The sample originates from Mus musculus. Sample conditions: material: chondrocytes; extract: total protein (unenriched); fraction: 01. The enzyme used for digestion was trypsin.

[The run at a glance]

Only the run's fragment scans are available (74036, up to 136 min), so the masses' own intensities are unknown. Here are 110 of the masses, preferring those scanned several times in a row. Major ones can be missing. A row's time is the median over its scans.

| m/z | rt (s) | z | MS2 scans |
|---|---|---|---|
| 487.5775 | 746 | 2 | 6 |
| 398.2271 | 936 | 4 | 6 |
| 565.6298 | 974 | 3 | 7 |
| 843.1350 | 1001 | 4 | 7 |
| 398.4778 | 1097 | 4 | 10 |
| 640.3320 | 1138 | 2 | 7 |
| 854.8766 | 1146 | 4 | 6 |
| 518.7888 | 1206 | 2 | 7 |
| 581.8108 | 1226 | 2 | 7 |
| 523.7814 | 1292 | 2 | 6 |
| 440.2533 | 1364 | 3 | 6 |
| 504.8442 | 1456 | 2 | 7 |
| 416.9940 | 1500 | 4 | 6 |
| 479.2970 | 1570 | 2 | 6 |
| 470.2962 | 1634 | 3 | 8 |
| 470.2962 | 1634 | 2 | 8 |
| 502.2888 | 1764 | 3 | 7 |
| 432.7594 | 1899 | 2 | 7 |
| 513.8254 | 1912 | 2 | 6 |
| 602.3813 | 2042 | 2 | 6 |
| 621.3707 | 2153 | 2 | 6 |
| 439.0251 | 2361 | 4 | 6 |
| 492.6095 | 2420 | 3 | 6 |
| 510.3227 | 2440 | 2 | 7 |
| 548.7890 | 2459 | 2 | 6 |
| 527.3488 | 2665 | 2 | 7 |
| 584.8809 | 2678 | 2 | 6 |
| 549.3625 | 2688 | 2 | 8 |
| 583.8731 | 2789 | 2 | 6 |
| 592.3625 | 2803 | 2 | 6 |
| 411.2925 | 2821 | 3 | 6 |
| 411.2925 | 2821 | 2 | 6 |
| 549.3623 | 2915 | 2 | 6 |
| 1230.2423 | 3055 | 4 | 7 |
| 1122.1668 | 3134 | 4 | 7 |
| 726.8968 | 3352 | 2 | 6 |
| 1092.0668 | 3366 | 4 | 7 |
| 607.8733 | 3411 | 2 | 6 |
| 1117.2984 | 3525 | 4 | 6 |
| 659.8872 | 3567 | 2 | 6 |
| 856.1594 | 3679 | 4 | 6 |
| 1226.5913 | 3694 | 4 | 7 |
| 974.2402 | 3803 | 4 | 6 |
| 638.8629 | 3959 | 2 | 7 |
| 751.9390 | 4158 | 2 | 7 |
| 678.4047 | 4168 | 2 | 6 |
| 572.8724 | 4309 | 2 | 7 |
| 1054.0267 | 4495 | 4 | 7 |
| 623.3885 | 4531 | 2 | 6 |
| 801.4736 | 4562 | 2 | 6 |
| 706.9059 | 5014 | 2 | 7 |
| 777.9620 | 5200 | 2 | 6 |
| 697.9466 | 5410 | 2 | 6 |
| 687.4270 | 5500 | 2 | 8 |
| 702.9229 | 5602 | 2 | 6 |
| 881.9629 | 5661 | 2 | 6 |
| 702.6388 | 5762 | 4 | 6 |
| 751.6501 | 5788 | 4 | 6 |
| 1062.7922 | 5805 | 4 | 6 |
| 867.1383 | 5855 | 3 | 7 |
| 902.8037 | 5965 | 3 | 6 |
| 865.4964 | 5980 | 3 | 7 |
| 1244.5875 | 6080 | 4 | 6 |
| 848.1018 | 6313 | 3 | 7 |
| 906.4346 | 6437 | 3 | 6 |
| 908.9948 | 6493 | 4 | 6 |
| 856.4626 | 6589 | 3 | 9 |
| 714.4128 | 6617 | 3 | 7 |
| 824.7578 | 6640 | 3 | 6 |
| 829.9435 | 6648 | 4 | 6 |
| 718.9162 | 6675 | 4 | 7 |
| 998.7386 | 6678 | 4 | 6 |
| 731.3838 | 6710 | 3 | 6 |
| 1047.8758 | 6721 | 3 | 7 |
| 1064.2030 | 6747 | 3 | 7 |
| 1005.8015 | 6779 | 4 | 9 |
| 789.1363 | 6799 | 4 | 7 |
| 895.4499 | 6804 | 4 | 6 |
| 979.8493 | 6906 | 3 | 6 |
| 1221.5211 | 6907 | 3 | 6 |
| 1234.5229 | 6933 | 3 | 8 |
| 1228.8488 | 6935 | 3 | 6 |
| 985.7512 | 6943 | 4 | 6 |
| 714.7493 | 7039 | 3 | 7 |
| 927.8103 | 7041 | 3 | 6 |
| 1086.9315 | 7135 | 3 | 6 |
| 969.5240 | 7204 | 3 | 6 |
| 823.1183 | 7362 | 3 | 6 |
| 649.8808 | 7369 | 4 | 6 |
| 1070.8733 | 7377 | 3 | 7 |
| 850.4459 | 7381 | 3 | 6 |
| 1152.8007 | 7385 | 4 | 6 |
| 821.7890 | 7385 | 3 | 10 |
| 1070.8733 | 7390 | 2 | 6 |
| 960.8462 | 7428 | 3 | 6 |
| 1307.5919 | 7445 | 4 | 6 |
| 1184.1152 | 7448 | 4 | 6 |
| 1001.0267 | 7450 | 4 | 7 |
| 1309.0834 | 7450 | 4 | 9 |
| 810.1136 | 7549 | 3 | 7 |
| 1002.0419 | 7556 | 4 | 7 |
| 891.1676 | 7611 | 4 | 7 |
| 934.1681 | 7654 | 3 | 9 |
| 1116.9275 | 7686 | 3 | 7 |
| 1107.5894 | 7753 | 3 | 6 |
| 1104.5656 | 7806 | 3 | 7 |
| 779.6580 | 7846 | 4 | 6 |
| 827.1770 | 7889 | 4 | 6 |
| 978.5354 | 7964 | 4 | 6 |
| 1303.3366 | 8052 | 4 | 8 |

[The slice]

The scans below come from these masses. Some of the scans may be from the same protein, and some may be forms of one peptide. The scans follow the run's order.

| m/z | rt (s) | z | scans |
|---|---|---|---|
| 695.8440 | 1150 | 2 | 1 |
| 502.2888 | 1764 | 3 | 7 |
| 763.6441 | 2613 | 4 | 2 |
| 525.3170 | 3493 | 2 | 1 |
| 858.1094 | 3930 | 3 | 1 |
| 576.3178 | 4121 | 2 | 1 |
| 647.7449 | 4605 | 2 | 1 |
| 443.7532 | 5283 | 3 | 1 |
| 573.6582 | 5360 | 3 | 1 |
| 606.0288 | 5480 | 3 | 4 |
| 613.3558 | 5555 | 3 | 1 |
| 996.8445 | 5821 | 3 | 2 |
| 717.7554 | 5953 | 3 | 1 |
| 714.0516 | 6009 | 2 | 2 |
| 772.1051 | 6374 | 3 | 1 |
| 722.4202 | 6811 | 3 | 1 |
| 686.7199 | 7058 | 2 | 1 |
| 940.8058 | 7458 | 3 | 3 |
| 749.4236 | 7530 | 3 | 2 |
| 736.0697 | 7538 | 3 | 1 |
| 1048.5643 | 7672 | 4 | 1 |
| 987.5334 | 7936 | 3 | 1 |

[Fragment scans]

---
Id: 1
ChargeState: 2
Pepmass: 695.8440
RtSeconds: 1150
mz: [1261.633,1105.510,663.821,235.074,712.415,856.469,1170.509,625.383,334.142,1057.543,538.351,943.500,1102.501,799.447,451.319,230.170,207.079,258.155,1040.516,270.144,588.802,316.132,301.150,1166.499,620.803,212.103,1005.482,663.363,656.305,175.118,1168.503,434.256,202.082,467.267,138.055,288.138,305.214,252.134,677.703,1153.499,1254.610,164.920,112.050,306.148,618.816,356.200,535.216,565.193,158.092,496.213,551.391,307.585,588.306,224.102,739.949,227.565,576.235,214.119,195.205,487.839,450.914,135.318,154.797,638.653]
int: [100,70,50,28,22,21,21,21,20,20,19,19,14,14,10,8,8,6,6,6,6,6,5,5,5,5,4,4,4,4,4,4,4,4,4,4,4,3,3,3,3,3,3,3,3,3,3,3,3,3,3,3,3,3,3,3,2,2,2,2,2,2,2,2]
Marked peaks: a2 (207.079); b2 (235.074); b3-CH4SO (270.144); int SVN (301.150); tag ion (305.214); a3 (306.148); b3-H2O (316.132); b3 (334.142); y1 (451.319); b5 (535.216); y2 (538.351); y3 (625.383); y4 (712.415); y5 (799.447); y6 (856.469); y7 (943.500); y8-NH3 (1040.516); y8 (1057.543)
Likeliest peptide: M[Oxidation]SVNSGSSSSK[TMTpro] (99%)

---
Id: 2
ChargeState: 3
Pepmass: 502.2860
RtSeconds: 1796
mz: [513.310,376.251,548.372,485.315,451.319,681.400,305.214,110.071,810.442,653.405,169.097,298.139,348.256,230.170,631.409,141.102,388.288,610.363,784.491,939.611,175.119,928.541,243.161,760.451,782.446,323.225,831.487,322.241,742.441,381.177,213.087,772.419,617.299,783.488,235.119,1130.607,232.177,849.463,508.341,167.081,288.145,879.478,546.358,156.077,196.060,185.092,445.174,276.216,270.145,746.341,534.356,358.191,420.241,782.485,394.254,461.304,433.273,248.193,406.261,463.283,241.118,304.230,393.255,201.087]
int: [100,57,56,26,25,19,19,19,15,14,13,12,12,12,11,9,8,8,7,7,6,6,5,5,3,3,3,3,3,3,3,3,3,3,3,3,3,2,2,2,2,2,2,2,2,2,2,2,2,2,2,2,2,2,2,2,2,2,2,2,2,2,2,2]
Marked peaks: imm(H) (110.071); int PA-CO (141.102); int PA (169.097); int AE (201.087); int HP (235.119); int PAE (298.139); tag ion (305.214); a1 (348.256); b1 (376.251); int PAEM[Oxidation] (445.174); y1 (451.319); a2 (485.315); b2 (513.310); y2 (548.372); b3 (610.363); y3-CH4SO (631.409); a4 (653.405); b4 (681.400); y4-CH4SO (760.451); a5 (782.446); b5 (810.442); y5-CH4SO (831.487); y6-CH4SO (928.541)
Likeliest peptide: [TMTpro]-AHPAEM[Oxidation]PK[TMTpro] (99%)

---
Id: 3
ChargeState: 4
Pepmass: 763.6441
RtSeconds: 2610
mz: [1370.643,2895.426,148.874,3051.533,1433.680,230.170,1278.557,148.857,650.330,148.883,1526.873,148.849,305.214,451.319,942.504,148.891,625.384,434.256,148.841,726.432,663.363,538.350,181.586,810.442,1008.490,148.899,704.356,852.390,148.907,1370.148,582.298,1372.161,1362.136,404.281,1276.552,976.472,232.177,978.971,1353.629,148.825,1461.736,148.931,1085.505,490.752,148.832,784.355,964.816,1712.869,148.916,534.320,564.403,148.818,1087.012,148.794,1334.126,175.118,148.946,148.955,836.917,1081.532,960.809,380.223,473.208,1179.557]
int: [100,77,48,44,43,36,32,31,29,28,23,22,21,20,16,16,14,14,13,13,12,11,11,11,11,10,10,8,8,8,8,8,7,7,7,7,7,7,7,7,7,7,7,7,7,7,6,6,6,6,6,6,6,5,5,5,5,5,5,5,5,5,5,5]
Marked peaks: tag ion (305.214); b1 (434.256); y1 (451.319); y2 (538.350); y3 (625.384); b3 (650.330); y4 (726.432); b5 (852.390); y6 (942.504); b6 (1008.490); b10 (1433.680); parent (3051.533)
Likeliest peptide: [TMTpro]-ETDSDRNPVDK[TMTpro]EDTDTSSK[TMTpro] (99%)

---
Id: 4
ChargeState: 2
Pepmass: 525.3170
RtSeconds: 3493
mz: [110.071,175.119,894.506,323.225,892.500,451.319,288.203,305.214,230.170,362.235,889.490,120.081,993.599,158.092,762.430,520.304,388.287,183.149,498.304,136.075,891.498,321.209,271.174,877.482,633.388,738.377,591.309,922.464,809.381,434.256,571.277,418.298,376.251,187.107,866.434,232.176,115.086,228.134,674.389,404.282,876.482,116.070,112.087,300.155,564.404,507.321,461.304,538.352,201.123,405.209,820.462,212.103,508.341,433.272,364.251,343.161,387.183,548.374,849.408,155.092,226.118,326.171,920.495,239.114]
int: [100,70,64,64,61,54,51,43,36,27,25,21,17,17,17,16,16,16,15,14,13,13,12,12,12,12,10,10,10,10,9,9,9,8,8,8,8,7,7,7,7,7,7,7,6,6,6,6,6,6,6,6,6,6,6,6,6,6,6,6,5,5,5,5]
Marked peaks: imm(R-NH3) (112.087); y1-NH3 (158.092); y1 (175.119); y2-NH3 (271.174); y2 (288.203); tag ion (305.214); b1 (376.251); b2 (433.272); b3 (520.304); b4 (633.388); y6 (674.389); b5 (762.430)
Likeliest peptide: [TMTpro]-AGSLELR (98%)

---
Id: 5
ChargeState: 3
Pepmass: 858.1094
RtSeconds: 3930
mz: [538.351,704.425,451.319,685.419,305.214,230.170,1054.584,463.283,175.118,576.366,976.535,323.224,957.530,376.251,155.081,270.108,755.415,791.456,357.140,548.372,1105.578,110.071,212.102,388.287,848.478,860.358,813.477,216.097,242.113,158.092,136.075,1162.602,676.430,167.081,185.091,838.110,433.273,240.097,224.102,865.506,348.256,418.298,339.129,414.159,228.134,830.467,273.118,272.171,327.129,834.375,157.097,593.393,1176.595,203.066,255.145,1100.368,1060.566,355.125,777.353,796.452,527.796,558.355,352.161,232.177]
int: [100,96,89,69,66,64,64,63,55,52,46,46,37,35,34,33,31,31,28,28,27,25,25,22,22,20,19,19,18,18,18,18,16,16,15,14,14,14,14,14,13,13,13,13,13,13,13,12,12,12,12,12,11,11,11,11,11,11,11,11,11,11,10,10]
Marked peaks: int GP (155.081); int SP-CO (157.097); int SP-H2O (167.081); int SP (185.091); int DS (203.066); int GPG (212.102); int QS (216.097); int SPG-H2O (224.102); int SPG (242.113); int PGD (270.108); int QSG (273.118); tag ion (305.214); int GPGD (327.129); a1 (348.256); int PGDS (357.140); b1 (376.251); y1 (451.319); b2 (463.283); y7 2+ (527.796); y2 (538.351); a3 (548.372); b3-H2O (558.355); b3 (576.366); a4 (676.430); y3 (685.419); b4 (704.425); b5 (791.456); y4-NH3 (796.452); y4 (813.477); b6-H2O (830.467); b6 (848.478); y6 (957.530); b7 (976.535); y7 (1054.584); b8 (1105.578); b9 (1162.602)
Likeliest peptide: [TMTpro]-ASLQSGQEGPGDSPGSQFSK[TMTpro] (99%)

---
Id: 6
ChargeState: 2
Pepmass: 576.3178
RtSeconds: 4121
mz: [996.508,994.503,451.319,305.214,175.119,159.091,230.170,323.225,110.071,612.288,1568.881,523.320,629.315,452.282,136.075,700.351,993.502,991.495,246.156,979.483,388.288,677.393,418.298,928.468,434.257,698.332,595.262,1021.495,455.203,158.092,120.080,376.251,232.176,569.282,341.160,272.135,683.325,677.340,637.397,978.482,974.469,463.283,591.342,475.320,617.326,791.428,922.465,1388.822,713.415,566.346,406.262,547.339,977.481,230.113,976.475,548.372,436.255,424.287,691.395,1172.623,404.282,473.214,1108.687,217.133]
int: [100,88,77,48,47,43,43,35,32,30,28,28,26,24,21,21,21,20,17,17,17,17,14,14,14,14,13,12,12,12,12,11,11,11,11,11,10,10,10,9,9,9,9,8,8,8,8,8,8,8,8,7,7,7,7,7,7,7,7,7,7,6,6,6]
Marked peaks: imm(F) (120.080); y1-NH3 (158.092); imm(W) (159.091); y1 (175.119); y2-NH3 (272.135); tag ion (305.214); int PGW (341.160); a1 (424.287); b1 (452.282); int PGWN (455.203); b2 (523.320); y5-NH3 (612.288); y5 (629.315); b4 (677.393); y6-NH3 (683.325); y6 (700.351)
Likeliest peptide: [TMTpro]-FAPGWNR (90%)

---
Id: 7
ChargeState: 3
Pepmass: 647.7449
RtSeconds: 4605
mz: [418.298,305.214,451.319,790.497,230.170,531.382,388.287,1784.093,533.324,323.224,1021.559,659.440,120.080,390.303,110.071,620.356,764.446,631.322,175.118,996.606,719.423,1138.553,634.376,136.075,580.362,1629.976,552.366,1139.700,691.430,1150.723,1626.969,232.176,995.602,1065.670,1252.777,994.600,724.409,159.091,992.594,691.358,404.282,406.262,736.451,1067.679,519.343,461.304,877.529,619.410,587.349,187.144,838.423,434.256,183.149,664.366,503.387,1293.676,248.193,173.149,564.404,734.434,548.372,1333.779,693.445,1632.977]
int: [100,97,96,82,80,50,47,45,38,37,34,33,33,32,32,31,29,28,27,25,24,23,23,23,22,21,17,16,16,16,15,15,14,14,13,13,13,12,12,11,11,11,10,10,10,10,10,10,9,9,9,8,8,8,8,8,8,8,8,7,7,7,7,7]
Marked peaks: tag ion (305.214); a1 (390.303); b1 (418.298); y1 (451.319); b2 (533.324); y2 (580.362); int SVK[TMTpro] (619.410); b3 (620.356); a4 (691.430); y3 (693.445); b4 (719.423); int DSVK[TMTpro] (734.434); y4 (790.497)
Likeliest peptide: [TMTpro]-LDSVK[TMTpro]PLEK[TMTpro] (99%)

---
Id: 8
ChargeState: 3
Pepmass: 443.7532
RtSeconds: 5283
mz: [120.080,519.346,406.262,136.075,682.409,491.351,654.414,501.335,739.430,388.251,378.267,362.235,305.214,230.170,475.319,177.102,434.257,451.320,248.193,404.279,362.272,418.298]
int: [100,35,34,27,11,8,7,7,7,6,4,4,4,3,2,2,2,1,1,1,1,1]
Marked peaks: none
Likeliest peptide: no peptide assigned

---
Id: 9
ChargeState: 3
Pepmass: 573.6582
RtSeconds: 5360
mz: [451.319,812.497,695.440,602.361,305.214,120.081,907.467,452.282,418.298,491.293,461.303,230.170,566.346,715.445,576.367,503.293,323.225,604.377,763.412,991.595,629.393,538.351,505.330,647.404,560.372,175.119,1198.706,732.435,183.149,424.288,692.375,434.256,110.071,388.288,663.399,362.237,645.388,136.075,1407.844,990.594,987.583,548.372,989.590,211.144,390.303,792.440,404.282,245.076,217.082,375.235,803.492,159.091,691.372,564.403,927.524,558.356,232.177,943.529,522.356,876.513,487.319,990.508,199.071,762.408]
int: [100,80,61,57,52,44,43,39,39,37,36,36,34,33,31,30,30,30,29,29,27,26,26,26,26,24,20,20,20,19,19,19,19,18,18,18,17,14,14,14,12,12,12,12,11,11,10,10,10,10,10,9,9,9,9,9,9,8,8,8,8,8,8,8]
Marked peaks: y1 (175.119); tag ion (305.214); y3 (375.235); a1 (390.303); b1 (418.298); b2-H2O (487.319); y4 (503.293); b2 (505.330); a3 (548.372); b3-H2O (558.356); b3 (576.367); y5 (602.361); b4-H2O (645.388); b4 (663.399); y6 (715.445); b5 (792.440); y7 (812.497); b6 (907.467); y8 (927.524)
Likeliest peptide: [TMTpro]-LSASEDPLVQSLR (99%)

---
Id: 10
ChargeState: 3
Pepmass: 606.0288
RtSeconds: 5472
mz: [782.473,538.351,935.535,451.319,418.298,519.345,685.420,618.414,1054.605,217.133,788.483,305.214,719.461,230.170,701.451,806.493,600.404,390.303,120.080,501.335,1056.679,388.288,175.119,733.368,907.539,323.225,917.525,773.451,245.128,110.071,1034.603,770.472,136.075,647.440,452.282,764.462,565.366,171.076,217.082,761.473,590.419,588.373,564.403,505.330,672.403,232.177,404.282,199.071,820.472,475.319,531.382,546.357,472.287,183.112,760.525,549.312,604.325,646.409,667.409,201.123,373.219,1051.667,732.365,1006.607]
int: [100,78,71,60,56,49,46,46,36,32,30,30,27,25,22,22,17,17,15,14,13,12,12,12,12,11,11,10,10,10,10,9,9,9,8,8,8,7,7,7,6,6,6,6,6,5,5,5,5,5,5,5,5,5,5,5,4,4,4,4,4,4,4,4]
Marked peaks: imm(F) (120.080); int TV-H2O (183.112); int SE-H2O (199.071); int TV (201.123); int SE (217.082); int PF-CO (217.133); int PF (245.128); tag ion (305.214); a1 (390.303); b1 (418.298); y1 (451.319); b2-H2O (501.335); b2 (519.345); y2 (538.351); y7 2+ (549.312); a3 (590.419); b3-H2O (600.404); b3 (618.414); y3-H2O (667.409); y3 (685.420); b4-H2O (701.451); b4 (719.461); y4-H2O (764.462); y4 (782.473); b5-H2O (788.483); b5 (806.493); a6 (907.539); b6-H2O (917.525); b6 (935.535); a7 (1006.607); b7 (1034.603)
Likeliest peptide: [TMTpro]-ITVTSEVPFSK[TMTpro] (99%)

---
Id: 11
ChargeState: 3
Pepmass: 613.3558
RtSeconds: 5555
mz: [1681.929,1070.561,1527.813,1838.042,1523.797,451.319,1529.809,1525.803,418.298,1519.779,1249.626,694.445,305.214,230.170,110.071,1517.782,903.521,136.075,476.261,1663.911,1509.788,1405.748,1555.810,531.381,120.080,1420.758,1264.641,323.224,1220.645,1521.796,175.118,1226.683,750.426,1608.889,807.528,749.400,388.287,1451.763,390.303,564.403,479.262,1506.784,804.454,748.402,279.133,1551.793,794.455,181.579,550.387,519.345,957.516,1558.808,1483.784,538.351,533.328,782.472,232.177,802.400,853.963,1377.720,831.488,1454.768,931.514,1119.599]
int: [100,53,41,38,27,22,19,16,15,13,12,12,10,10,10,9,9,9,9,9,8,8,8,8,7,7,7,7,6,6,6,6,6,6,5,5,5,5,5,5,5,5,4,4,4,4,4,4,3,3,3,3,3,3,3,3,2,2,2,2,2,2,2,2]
Marked peaks: imm(F) (120.080); tag ion (305.214); a1 (390.303); b1 (418.298); y1 (451.319); b2 (519.345); y2 (538.351); y4 (782.472); b6 (957.516); y7 (1119.599); y8 (1220.645); y10 (1420.758); parent (1838.042)
Likeliest peptide: [TMTpro]-ITVTSEVPFSK[TMTpro] with a sodium ion in place of a proton (+21.982 Da) (unlocalised) (40%); else anything else (60%)

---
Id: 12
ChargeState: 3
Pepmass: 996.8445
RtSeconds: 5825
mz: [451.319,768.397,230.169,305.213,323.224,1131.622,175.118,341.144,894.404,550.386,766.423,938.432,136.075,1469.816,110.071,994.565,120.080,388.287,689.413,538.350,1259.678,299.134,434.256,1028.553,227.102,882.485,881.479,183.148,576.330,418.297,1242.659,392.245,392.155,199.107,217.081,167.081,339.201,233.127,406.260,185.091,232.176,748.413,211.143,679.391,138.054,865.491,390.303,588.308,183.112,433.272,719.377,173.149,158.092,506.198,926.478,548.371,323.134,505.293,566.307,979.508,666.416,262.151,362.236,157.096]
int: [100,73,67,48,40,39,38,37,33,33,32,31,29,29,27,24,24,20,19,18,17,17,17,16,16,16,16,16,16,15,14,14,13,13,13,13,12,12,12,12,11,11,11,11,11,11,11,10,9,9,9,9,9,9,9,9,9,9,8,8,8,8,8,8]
Marked peaks: imm(F) (120.080); imm(Y) (136.075); tag ion (305.213); b1 (392.245); y1 (451.319); y2 (538.350); b3 (566.307); b4 (679.391); b5-H2O (748.413); b5 (766.423); b6 (865.491); y6 (1028.553)
Likeliest peptide: [TMTpro]-SSSLSVTTDFSESLQSPYTESK[TMTpro] (90%)

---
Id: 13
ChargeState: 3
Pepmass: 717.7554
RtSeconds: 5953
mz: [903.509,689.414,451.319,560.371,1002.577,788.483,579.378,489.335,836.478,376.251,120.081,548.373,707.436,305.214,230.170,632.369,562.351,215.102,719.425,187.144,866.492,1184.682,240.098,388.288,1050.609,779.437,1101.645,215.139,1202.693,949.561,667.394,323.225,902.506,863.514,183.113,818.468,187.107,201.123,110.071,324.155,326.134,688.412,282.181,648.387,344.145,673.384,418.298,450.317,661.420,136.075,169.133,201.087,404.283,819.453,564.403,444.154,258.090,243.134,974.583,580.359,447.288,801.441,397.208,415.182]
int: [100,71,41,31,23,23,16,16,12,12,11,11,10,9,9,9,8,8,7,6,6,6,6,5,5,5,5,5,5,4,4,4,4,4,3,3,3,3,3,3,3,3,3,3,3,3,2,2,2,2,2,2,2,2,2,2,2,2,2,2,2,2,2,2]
Marked peaks: int VT-H2O (183.113); int VD-CO (187.107); int TL-CO (187.144); int AE (201.087); int VT (201.123); int VD (215.102); int TL (215.139); int LE (243.134); tag ion (305.214); int EVD-H2O (326.134); int EVD (344.145); b1 (376.251); int AEVD (415.182); y1 (451.319); b2 (489.335); b3 (560.371); y2-NH3 (562.351); y2 (579.378); a4 (661.420); y9-H2O 2+ (673.384); b4 (689.414); y3 (707.436); b5 (788.483); y4-H2O (818.468); y4-NH3 (819.453); y4 (836.478); b6 (903.509); y5 (949.561); a7 (974.583); b7 (1002.577); y6 (1050.609); b8 (1101.645); b9-H2O (1184.682); b9 (1202.693)
Likeliest peptide: [TMTpro]-ALAEVDVVTLEQQK[TMTpro] (99%)

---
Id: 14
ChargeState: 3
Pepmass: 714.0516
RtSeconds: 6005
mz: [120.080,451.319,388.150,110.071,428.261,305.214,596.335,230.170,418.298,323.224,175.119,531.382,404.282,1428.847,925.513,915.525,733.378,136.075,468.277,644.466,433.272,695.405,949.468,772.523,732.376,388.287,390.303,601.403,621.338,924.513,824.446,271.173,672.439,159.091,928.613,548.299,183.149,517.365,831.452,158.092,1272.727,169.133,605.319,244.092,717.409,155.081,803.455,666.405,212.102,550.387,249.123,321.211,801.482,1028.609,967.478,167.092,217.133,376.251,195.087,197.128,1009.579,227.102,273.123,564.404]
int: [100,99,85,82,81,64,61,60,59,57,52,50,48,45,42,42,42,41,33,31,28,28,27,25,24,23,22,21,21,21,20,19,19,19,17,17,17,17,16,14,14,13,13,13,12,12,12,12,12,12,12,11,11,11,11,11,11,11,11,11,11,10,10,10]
Marked peaks: imm(Y) (136.075); y1-NH3 (158.092); y1 (175.119); y2-NH3 (271.173); tag ion (305.214); b1 (468.277); b2 (596.335); y5 (601.403); y6 (672.439); b3 (695.405); y7 (801.482); b4 (824.446); y8 (915.525); y9 (1028.609)
Likeliest peptide: [TMTpro]-YQVEQC[Carbamidomethyl]INEASIIIR (99%)

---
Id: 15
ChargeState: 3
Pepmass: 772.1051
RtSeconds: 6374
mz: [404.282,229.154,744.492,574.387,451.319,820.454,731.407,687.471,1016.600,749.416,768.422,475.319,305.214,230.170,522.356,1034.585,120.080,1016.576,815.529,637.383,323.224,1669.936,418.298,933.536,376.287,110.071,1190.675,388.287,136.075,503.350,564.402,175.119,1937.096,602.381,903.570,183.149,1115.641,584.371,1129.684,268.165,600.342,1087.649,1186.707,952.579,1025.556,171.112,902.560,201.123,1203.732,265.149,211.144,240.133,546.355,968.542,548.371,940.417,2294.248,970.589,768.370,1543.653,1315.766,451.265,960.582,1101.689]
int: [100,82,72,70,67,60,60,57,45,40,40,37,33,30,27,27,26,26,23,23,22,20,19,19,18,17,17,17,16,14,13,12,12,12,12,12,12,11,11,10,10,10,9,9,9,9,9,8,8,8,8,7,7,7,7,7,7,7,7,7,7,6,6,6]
Marked peaks: int TV (201.123); tag ion (305.214); a1 (376.287); b1 (404.282); y1 (451.319); y2 (522.356); a3 (574.387); b3-H2O (584.371); b3 (602.381); y3 (637.383); b4-H2O (731.407); b4 (749.416); y4 (768.422); b5 (820.454); b6 (933.536); y6 (968.542); b7-CH4SO (970.589); b7-H2O (1016.576); y7 (1025.556); b7 (1034.585); b8-H2O (1115.641); b9 (1190.675)
Likeliest peptide: [TMTpro]-VPTM[Oxidation]ALTVGVGTVMDAK[TMTpro] (99%)

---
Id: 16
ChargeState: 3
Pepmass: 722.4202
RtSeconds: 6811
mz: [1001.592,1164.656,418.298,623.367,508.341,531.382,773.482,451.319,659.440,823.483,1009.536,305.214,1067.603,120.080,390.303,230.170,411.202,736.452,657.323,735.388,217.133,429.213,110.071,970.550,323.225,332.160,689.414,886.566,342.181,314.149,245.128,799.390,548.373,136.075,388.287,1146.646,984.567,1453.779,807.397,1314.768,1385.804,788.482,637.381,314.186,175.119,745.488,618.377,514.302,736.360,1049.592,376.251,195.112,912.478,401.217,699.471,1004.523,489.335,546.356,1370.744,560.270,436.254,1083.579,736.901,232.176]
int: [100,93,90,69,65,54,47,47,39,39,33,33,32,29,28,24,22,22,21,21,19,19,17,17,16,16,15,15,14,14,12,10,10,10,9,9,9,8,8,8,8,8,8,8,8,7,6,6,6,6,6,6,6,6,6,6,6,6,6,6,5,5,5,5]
Marked peaks: imm(F) (120.080); int PP (195.112); int PF-CO (217.133); int PF (245.128); tag ion (305.214); int PFS-H2O (314.149); int PFS (332.160); int PPF (342.181); a1 (390.303); b1 (418.298); int PPFS (429.213); y1 (451.319); y2 (508.341); b2 (531.382); int PFSID (560.270); y3 (623.367); int PPFSID (657.323); b3 (659.440); y4 (736.452); a4 (745.488); b4 (773.482); y5 (823.483); b5 (886.566); y6 (970.550); b6-NH3 (984.567); b6 (1001.592); y7-H2O (1049.592); y7 (1067.603); y8-H2O (1146.646); y8 (1164.656)
Likeliest peptide: [TMTpro]-ILQNLDPPFSIDGK[TMTpro] (99%)
Apparently also in the isolation window: [TMTpro]-MEGNAEESTLFC[Carbamidomethyl]FAVR (3+, m/z 722.35): y1 (175.119); b4 (736.360); y6 (799.390); b5 (807.397); y7 (912.478)

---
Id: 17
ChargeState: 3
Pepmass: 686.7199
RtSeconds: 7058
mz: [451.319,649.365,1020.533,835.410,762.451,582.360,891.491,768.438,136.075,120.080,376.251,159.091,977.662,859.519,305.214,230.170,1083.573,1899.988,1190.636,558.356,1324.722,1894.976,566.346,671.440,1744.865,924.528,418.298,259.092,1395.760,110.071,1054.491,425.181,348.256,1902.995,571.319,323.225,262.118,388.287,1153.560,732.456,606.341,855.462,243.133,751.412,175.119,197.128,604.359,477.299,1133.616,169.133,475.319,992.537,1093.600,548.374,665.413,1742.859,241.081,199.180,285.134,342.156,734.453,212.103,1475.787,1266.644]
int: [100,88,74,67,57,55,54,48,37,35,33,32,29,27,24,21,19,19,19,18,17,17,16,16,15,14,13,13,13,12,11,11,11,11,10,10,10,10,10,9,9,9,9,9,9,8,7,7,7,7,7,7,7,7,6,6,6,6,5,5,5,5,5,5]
Marked peaks: imm(W) (159.091); int EE-H2O (241.081); int IE (243.133); int EE (259.092); tag ion (305.214); a1 (348.256); b1 (376.251); y1 (451.319); y2 (582.360); b3 (649.365); a4 (734.453); y3-NH3 (751.412); b4 (762.451); y3 (768.438); b5 (891.491); y5 (924.528); a6 (992.537); b6 (1020.533); b7 (1133.616); b8 (1190.636); b10 (1475.787)
Likeliest peptide: [TMTpro]-AIC[Carbamidomethyl]IEEIGVWMK[TMTpro] at M+1 (99%)

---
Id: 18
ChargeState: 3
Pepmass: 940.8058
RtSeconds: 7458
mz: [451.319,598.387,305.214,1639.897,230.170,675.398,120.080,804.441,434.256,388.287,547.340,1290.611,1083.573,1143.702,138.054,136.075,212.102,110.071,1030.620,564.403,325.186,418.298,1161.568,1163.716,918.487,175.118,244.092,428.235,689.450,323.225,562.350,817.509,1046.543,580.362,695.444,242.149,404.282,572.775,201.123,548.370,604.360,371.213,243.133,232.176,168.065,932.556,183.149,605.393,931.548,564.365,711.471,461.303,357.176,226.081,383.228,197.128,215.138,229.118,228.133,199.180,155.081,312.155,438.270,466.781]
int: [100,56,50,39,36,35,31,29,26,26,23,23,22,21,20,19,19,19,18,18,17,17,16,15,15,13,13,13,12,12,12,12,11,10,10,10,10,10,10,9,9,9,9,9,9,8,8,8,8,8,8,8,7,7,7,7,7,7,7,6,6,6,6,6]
Marked peaks: imm(F) (120.080); tag ion (305.214); int IEN (357.176); b1 (434.256); y1 (451.319); b2 (547.340); y2 (598.387); b3 (675.398); y3 (711.471); b4 (804.441); b5 (918.487); b6 (1046.543); b7 (1161.568); b8 (1290.611)
Likeliest peptide: [TMTpro]-ELQENQDEIENMMNSIFK[TMTpro] (65%); else [TMTpro]-ELQENQDEIENM[Oxidation]MNAIFK[TMTpro] (30%)

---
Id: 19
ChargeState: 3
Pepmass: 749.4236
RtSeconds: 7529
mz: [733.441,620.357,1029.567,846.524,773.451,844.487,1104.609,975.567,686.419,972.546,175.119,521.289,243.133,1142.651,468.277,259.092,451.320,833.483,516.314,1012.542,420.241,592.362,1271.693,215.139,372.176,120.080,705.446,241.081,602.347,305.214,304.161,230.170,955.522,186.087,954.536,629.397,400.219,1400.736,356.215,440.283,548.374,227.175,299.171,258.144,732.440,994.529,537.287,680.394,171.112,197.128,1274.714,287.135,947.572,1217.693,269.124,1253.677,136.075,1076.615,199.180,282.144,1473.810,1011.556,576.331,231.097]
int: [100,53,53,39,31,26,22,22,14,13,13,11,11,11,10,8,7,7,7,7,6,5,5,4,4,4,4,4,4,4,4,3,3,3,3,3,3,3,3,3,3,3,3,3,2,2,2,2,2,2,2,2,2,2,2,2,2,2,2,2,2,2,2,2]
Marked peaks: int LG (171.112); y1 (175.119); int GQ (186.087); int LL-CO (199.180); int LE-CO (215.139); int LL (227.175); int EE-CO (231.097); int EE-H2O (241.081); int LE (243.133); int SGL (258.144); int EE (259.092); y2-NH3 (287.135); int LGQ (299.171); y2 (304.161); tag ion (305.214); int LLE (356.215); int LEE (372.176); y3-NH3 (400.219); b1 (420.241); y4 (516.314); b2 (521.289); a3 (592.362); b3-H2O (602.347); b3 (620.357); y5 (629.397); y6 (686.419); a4 (705.446); b4 (733.441); y7 (773.451); y8 (844.487); b5 (846.524); a6 (947.572); y9-H2O (954.536); y9-NH3 (955.522); y9 (972.546); b6 (975.567); y10-H2O (1011.556); y10-NH3 (1012.542); y10 (1029.567); a7 (1076.615); b7 (1104.609); y11 (1142.651); b8 (1217.693); y12-H2O (1253.677); y12 (1271.693); b9 (1274.714); y13 (1400.736); b11 (1473.810)
Likeliest peptide: [TMTpro]-DTVLLEELGQASGLVLER (99%)

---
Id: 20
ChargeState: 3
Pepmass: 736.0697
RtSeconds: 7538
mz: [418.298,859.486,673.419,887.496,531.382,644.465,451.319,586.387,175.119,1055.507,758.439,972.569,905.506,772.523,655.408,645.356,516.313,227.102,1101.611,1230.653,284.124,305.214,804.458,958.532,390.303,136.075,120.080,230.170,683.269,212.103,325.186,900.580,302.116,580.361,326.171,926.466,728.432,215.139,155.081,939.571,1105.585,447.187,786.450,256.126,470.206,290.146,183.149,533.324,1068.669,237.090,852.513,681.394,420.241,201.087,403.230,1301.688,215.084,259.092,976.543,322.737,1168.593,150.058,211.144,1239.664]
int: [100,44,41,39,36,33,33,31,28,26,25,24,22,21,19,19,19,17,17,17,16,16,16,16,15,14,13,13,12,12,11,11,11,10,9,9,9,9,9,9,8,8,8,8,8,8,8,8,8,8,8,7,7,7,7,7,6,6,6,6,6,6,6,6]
Marked peaks: y1 (175.119); int AE (201.087); int LT (215.139); int PAS (256.126); int EE (259.092); y2 (290.146); tag ion (305.214); a1 (390.303); y3 (403.230); b1 (418.298); y4 (516.313); b3 (586.387); y5 (645.356); b4-H2O (655.408); b4 (673.419); y6 (758.439); b5-H2O (786.450); b5 (804.458); y7 (859.486); b6-H2O (887.496); b6 (905.506); b7-H2O (958.532); y8 (972.569); b7 (976.543); y9 (1101.611); b8 (1105.585); y10 (1230.653); y11 (1301.688)
Likeliest peptide: [TMTpro]-IPASMTAEELTLEILDR (99%)

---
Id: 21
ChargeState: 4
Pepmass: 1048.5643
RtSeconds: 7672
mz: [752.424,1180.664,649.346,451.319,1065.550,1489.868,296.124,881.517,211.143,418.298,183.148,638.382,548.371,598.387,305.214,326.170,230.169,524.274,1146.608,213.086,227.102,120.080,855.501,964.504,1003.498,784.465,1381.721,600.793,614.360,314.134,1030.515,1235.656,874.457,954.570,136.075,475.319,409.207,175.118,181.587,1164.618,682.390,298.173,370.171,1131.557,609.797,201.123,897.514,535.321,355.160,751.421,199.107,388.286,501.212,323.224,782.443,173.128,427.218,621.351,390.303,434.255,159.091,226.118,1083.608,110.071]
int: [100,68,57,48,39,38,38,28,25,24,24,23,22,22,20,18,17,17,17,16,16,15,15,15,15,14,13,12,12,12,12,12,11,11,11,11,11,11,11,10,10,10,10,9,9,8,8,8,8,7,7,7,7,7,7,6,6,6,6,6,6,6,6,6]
Marked peaks: y1 (175.118); int TVP (298.173); tag ion (305.214); int PLD (326.170); int PQE (355.160); int PLDT (427.218); b1 (434.255); y6 (614.360); a3 (621.351); b3 (649.346); y8 (784.465); y9 (855.501); b5 (874.457); y10 (954.570); b6 (1003.498); y11 (1083.608); b7 (1131.557); y12 (1180.664); y15 (1489.868)
Likeliest peptide: [TMTpro]-ESQPQEQSISDILTTSQPLDTVPLVPEVAGLPAALSR (90%)

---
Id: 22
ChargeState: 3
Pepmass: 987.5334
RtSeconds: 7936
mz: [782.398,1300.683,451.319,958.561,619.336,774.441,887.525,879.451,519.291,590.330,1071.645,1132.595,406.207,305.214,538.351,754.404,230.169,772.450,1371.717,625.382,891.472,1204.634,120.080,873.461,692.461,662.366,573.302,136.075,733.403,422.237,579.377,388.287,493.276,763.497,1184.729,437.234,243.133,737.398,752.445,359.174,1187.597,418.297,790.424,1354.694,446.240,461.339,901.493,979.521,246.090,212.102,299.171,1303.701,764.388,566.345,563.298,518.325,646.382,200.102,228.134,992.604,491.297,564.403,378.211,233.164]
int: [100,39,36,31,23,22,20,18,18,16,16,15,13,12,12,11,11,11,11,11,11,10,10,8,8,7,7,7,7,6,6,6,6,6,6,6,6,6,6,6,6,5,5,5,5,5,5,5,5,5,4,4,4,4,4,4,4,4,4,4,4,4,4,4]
Marked peaks: imm(F) (120.080); imm(Y) (136.075); int PN (212.102); int NL (228.134); int LE (243.133); int NLA (299.171); tag ion (305.214); y4-NH3 2+ (378.211); int PPPN (406.207); int PPNL (422.237); int NLAF (446.240); y1 (451.319); int PPNLA (493.276); int PPPNL (519.291); y2 (538.351); int PPPNLA (590.330); b3 (619.336); y3 (625.382); a4 (754.404); b4-H2O (764.388); y4 (772.450); b4 (782.398); b5 (879.451); y5 (901.493); b8 (1187.597); b9 (1300.683); b10-NH3 (1354.694); b10 (1371.717)
Likeliest peptide: [TMTpro]-GQEYPPPNLAFLEVLSEFSSK[TMTpro] (99%)
Apparently also in the isolation window: [TMTpro]-EEVAGTLEAVQAIQNITQALQK[TMTpro] (3+, m/z 988.23): b2 (563.298); y2 (579.377); b3 (662.366); y3 (692.461); b4 (733.403); y4 (763.497); b5 (790.424); b6 (891.472); y6 (992.604); b9 (1204.634); b10 (1303.701)

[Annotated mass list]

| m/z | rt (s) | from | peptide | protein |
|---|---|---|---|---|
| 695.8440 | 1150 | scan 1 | M[Oxidation]SVNSGSSSSK[TMTpro] | Stag1 |
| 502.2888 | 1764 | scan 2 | [TMTpro]-AHPAEM[Oxidation]PK[TMTpro] | Lmo7 |
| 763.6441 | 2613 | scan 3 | [TMTpro]-ETDSDRNPVDK[TMTpro]EDTDTSSK[TMTpro] | Rbm6 |
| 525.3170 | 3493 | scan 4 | [TMTpro]-AGSLELR | Arap1 |
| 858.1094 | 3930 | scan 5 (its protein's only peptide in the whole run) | [TMTpro]-ASLQSGQEGPGDSPGSQFSK[TMTpro] | Foxo1 (rests on one peptide) |
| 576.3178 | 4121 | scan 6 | [TMTpro]-FAPGWNR | Rbm6 |
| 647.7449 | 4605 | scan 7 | [TMTpro]-LDSVK[TMTpro]PLEK[TMTpro] | Arap1 |
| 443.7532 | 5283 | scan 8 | no label | - |
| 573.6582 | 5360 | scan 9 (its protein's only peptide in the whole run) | [TMTpro]-LSASEDPLVQSLR | Lss (rests on one peptide) |
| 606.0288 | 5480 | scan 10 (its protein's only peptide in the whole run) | [TMTpro]-ITVTSEVPFSK[TMTpro] | Rpl22 (rests on one peptide) |
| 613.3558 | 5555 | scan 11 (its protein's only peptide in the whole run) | [TMTpro]-ITVTSEVPFSK[TMTpro], carrying a sodium ion in place of a proton (+21.982 Da) at an undetermined site (only a guess) | Rpl22, if the peptide is right (rests on one peptide) |
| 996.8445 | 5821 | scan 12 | [TMTpro]-SSSLSVTTDFSESLQSPYTESK[TMTpro] | Lmo7 |
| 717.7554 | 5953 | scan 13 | [TMTpro]-ALAEVDVVTLEQQK[TMTpro] | Wdr46 |
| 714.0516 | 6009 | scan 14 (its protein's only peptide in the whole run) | [TMTpro]-YQVEQC[Carbamidomethyl]INEASIIIR | Strbp (rests on one peptide) |
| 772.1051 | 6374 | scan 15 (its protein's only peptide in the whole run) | [TMTpro]-VPTM[Oxidation]ALTVGVGTVMDAK[TMTpro] | Gnpda1 (rests on one peptide) |
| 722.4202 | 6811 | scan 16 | [TMTpro]-ILQNLDPPFSIDGK[TMTpro] | Rbm6 |
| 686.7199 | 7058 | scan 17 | [TMTpro]-AIC[Carbamidomethyl]IEEIGVWMK[TMTpro] at M+1 | Stag1 |
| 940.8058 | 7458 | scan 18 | [TMTpro]-ELQENQDEIENMMNSIFK[TMTpro] (uncertain) | Stag1, if the peptide is right |
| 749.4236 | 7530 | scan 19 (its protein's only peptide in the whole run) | [TMTpro]-DTVLLEELGQASGLVLER | Mettl26 (rests on one peptide) |
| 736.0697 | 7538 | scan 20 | [TMTpro]-IPASMTAEELTLEILDR | Arap1 |
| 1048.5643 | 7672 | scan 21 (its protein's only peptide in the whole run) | [TMTpro]-ESQPQEQSISDILTTSQPLDTVPLVPEVAGLPAALSR | Nbr1 (rests on one peptide) |
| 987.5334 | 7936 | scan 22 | [TMTpro]-GQEYPPPNLAFLEVLSEFSSK[TMTpro] | Stag1 |

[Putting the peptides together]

- Scans 1, 17 and 22: 3 peptides of Cohesin subunit SA-1 (Stag1, Q9D3E6). These scans cover residues 309-320, 993-1013 and 1061-1071 of its 1258 residues. Scan 18 may belong here too.
- Scans 2 and 12: 2 peptides of LIM domain only 7 (Lmo7, E9PYF4). These scans cover residues 783-790 and 1141-1162 of its 1699 residues.
- Scans 3, 6 and 16: 3 peptides of RNA binding motif protein 6 (Rbm6, S4R1W5). These scans cover residues 22-28, 715-728 and 1031-1049 of its 1118 residues.
- Scans 4, 7 and 20: 3 peptides of Arf-GAP with Rho-GAP domain, ANK repeat and PH domain-containing protein 1 (Arap1, Q4LDD4). These scans cover residues 446-452, 729-737 and 1195-1211 of its 1452 residues.